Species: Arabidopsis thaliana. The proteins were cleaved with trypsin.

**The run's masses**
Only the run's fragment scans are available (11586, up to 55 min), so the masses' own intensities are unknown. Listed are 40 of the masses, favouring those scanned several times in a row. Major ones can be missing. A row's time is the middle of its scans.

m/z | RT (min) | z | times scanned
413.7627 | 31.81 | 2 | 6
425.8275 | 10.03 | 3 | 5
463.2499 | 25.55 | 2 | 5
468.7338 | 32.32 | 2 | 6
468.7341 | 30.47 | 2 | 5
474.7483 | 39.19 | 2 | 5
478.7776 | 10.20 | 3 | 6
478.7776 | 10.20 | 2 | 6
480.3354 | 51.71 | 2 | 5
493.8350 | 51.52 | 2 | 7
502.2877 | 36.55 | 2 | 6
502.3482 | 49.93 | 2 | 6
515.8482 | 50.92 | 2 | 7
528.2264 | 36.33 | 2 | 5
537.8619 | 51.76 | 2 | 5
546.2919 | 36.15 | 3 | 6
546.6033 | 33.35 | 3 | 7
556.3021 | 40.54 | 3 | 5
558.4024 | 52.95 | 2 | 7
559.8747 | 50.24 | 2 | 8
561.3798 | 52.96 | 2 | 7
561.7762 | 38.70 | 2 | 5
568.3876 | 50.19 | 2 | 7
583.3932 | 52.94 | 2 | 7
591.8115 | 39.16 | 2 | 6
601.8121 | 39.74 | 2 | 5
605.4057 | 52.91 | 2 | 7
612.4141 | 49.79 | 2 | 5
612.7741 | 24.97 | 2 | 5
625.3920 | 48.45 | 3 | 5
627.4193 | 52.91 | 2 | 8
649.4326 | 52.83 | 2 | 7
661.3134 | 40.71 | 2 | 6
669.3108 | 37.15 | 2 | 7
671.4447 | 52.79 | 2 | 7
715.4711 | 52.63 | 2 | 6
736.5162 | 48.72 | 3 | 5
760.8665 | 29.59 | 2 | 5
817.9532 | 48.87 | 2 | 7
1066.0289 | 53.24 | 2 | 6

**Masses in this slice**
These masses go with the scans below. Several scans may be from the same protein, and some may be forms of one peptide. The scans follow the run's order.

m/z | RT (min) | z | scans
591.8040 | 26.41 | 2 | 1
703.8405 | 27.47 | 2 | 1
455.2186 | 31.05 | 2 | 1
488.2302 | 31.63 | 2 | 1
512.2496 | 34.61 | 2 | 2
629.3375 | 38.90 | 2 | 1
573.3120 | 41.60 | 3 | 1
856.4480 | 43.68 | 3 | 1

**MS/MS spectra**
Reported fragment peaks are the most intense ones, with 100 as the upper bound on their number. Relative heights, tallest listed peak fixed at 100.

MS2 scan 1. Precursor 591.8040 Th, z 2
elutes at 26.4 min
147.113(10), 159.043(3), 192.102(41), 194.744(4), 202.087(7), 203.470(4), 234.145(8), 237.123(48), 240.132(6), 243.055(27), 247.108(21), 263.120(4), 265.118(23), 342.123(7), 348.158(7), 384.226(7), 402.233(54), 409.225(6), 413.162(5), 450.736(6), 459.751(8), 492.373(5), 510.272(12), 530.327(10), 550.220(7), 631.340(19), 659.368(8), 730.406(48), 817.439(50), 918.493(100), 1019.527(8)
Suggested sequence: YTTSAEKPASK [99%]
Protein: Rho GTPase-activating protein 6 (ROPGAP6, Q9FMP8)
Matched peaks: 147.11 y1; 234.15 y2; 237.12 a2; 247.11 b2-H2O; 265.12 b2; 348.16 b3-H2O; 384.23 y4-H2O; 402.23 y4; 409.23 y8 2+; 450.74 y9-H2O 2+; 459.75 y9 2+; 510.27 y10 2+; 530.33 y5; 659.37 y6; 730.41 y7; 817.44 y8; 918.49 y9; 1019.53 y10

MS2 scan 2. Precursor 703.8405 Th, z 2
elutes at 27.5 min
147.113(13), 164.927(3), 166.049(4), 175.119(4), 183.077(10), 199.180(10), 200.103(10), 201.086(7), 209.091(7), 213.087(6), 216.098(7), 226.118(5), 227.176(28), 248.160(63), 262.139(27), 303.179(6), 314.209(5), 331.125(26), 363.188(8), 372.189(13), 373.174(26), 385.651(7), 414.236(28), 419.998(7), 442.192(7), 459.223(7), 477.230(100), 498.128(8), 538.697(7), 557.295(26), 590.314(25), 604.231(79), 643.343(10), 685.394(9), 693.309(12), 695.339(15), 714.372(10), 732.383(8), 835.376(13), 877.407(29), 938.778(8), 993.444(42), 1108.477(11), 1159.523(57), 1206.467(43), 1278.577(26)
Suggested sequence: KGIDGTAASNEDTK [99%]
Protein: Uncharacterized protein T2E22.20 (T2E22.20, Q9C7A7)
Matched peaks: 147.11 y1; 248.16 y2; 331.13 SNE internal; 363.19 y3; 414.24 b4; 643.34 b7; 693.31 y6; 695.34 p-NH3 2+; 714.37 b8; 835.38 y8; 993.44 y10; 1108.48 y11; 1159.52 b12; 1278.58 y13

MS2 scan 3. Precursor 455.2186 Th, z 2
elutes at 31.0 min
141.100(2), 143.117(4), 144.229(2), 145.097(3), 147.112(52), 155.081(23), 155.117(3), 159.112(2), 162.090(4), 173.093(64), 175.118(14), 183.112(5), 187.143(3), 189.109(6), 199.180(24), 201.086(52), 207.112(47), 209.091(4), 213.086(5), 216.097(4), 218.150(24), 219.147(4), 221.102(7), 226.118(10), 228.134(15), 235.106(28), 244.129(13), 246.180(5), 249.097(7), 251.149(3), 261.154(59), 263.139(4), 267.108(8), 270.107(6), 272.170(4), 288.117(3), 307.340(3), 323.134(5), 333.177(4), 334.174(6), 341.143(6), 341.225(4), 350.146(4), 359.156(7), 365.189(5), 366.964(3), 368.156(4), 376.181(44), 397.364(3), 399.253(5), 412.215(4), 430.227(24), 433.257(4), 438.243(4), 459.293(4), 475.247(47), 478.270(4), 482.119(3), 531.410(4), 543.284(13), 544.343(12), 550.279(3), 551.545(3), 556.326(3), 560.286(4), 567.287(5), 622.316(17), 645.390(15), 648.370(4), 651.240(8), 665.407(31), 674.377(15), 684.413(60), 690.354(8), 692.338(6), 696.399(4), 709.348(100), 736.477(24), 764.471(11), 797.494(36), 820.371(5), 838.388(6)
Suggested sequence: AESFVDNK [99%]
Protein: T-complex protein 1 subunit delta (CCT4, Q9LV21)
Matched peaks: 147.11 y1; 173.09 a2; 201.09 b2; 207.11 SF-CO internal; 235.11 SF internal; 244.13 y2-NH3; 261.15 y2; 270.11 b3-H2O; 288.12 b3; 334.17 SFV internal; 359.16 y3-NH3; 376.18 y3; 475.25 y4; 622.32 y5; 709.35 y6; 820.37 y7-H2O; 838.39 y7

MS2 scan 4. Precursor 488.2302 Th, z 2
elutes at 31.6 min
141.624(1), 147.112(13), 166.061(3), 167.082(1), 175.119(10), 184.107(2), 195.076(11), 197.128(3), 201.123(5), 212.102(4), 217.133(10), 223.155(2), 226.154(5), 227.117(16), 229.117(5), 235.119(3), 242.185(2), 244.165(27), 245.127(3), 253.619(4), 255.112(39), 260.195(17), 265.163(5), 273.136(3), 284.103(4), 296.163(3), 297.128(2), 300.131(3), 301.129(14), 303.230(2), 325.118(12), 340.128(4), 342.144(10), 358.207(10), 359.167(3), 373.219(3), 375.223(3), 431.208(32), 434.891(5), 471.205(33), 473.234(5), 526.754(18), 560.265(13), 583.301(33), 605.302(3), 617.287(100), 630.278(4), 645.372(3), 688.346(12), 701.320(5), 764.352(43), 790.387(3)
Suggested sequence: NPFGSDNPK [99%]
Protein: FCS-Like Zinc finger 8 (FLZ8, Q8L471)
Matched peaks: 147.11 y1; 184.11 a2; 195.08 b2-NH3; 212.10 b2; 217.13 PF-CO internal; 226.15 y2-H2O; 244.17 y2; 245.13 PF internal; 342.14 b3-NH3; 358.21 y3; 359.17 b3; 431.21 y8 2+; 473.23 y4; 560.27 y5; 617.29 y6; 764.35 y7

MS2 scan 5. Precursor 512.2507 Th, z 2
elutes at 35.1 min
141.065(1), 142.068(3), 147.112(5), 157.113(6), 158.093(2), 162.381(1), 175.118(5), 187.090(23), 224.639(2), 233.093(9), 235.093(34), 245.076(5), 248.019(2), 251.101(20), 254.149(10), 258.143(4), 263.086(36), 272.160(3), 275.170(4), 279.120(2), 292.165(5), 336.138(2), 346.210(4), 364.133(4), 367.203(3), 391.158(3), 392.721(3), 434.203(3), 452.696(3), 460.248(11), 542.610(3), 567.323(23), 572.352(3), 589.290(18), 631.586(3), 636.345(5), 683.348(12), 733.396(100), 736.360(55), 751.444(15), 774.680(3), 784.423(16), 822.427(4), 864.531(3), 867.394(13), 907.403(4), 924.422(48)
Suggested sequence: VGMFENAQK [99%]
Protein: Small ribosomal subunit protein mS79 (rPPR3b) (At3g13160, Q9LK57)
Matched peaks: 147.11 y1; 258.14 y2-NH3; 275.17 y2; 336.14 GMF internal; 346.21 y3; 391.16 FEN internal; 434.20 y7 2+; 460.25 y4; 589.29 y5; 736.36 y6; 867.39 y7; 907.40 y8-NH3; 924.42 y8

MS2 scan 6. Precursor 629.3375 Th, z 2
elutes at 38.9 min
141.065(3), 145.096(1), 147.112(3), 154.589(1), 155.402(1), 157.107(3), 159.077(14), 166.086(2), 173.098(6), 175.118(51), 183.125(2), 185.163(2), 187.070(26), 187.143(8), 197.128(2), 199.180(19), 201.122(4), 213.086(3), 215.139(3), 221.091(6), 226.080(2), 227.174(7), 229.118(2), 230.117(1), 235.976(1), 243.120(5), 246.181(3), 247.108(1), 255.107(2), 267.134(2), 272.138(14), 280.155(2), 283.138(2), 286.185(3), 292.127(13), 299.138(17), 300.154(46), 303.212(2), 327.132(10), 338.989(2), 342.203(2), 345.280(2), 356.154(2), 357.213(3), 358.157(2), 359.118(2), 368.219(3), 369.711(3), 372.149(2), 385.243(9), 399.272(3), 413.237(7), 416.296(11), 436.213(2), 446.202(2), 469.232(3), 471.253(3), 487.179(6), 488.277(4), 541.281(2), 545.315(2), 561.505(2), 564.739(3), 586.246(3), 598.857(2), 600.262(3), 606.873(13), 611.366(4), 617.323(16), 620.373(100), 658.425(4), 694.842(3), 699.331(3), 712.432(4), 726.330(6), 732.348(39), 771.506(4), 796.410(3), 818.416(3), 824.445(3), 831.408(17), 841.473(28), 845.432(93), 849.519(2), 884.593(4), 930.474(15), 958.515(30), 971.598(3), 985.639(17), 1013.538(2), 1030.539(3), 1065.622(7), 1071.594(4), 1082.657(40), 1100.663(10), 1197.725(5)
Suggested sequence: GELIIDENQVK [99%]
Protein: Peroxisome biogenesis protein 5 (PEX5, Q9FMA3)
Matched peaks: 147.11 y1; 159.08 a2; 187.07 b2; 246.18 y2; 300.15 b3; 342.20 IID internal; 357.21 y3-NH3; 358.16 IDE internal; 359.12 DEN internal; 372.15 ENQ internal; 385.24 a4; 413.24 b4; 471.25 y4-NH3; 487.18 DENQ internal; 488.28 y4; 617.32 y5; 732.35 y6; 845.43 y7; 958.52 y8; 1071.59 y9

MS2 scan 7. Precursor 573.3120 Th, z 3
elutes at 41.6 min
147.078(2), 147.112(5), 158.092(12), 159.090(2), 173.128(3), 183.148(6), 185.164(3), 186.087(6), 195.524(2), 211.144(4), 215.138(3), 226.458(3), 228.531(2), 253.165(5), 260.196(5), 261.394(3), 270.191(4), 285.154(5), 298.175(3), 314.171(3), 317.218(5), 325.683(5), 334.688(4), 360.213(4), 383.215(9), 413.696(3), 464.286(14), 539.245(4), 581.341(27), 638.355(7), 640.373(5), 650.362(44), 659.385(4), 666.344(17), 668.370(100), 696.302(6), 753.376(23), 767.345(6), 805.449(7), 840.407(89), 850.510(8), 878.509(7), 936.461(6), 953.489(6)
Suggested sequence: IRVPDSPISSSDFGIK [90%]
Protein: FCS-Like Zinc finger 8 (FLZ8, Q8L471)
Matched peaks: 147.11 y1; 183.15 PI-CO internal; 211.14 PI internal; 253.17 b2-NH3; 260.20 y2; 270.19 b2; 298.18 SPI internal; 317.22 y3; 325.68 b6-H2O 2+; 334.69 b6 2+; 383.22 b7 2+; 464.29 y4; 581.34 b5; 640.37 a6; 650.36 b6-H2O; 666.34 y6; 668.37 b6; 753.38 y7; 840.41 y8; 850.51 a8; 878.51 b8; 936.46 y9-NH3; 953.49 y9

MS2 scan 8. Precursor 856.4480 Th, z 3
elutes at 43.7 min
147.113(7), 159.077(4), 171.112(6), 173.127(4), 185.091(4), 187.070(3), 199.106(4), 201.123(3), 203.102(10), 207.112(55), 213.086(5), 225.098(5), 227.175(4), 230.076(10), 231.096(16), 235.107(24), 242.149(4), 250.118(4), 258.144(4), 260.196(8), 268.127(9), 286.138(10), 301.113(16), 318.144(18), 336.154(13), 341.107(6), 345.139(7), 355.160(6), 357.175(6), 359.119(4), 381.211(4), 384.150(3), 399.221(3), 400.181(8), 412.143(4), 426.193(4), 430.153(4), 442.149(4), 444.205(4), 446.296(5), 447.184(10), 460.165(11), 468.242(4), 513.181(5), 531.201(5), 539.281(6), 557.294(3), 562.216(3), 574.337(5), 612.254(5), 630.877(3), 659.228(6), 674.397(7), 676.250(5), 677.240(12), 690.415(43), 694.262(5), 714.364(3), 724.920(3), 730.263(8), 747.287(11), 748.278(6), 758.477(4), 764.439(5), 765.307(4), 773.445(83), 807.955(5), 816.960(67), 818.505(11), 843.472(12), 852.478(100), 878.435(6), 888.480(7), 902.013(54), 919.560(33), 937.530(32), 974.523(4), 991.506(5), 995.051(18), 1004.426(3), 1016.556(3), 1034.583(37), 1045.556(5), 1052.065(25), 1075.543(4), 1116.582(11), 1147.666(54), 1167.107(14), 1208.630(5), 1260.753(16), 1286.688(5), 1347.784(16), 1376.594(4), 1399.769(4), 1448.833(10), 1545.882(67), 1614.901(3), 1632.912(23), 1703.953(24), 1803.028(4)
Suggested sequence: SFTENDAVASPTSILDTKPFSVLK [99%]
Protein: FCS-Like Zinc finger 8 (FLZ8, Q8L471)
Matched peaks: 147.11 y1; 159.08 AS internal; 171.11 AV internal; 173.13 SI-CO internal; 185.09 SP internal; 187.07 DA internal; 199.11 PT internal; 201.12 SI internal; 203.10 TE-CO internal; 207.11 a2; 213.09 TE-H2O internal; 227.18 IL internal; 230.08 ND internal; 231.10 TE internal; 235.11 b2; 242.15 AVA internal; 258.14 VAS internal; 260.20 y2; 286.14 DAV internal; 301.11 NDA internal; 318.14 b3-H2O; 336.15 b3; 341.11 END-H2O internal; 345.14 TEN internal; 357.18 DAVA internal; 359.12 END internal; 399.22 PTSI internal; 400.18 NDAV internal; 430.15 ENDA internal; 446.30 y4; 447.18 b4-H2O; 460.17 TEND internal; 562.22 b5-NH3; 574.34 y10 2+; 630.88 y11 2+; 674.40 y12 2+; 676.25 b6-H2O; 677.24 b6-NH3; 690.42 y6; 694.26 b6; 724.92 y13 2+; 747.29 b7-H2O; 748.28 b7-NH3; 764.44 y14-H2O 2+; 765.31 b7; 773.45 y14 2+; 807.96 y15-H2O 2+; 816.96 y15 2+; 818.51 y7; 843.47 y16-H2O 2+; 852.48 y16 2+; 902.01 y17 2+; 919.56 y8; 937.53 y18 2+; 995.05 y19 2+; 1004.43 b10-H2O; 1034.58 y9; 1052.07 y20 2+; 1116.58 y21 2+; 1147.67 y10; 1167.11 y22 2+; 1260.75 y11; 1347.78 y12; 1448.83 y13; 1545.88 y14; 1614.90 y15-H2O; 1632.91 y15; 1703.95 y16; 1803.03 y17

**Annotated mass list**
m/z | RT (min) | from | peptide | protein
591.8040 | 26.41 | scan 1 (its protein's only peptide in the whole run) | YTTSAEKPASK | ROPGAP6 (rests on one peptide)
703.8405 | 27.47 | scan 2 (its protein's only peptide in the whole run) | KGIDGTAASNEDTK | T2E22.20 (rests on one peptide)
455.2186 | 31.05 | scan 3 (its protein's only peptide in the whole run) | AESFVDNK | CCT4 (rests on one peptide)
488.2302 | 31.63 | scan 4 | NPFGSDNPK | FLZ8
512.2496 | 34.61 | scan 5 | VGMFENAQK | At3g13160
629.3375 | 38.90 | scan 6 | GELIIDENQVK | PEX5
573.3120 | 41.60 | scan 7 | IRVPDSPISSSDFGIK | FLZ8
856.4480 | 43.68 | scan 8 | SFTENDAVASPTSILDTKPFSVLK | FLZ8

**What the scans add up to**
- Scans 4, 7 and 8: 3 peptides of FCS-Like Zinc finger 8 (FLZ8, Q8L471). These scans cover residues 42-74 and 120-135 of its 267 residues.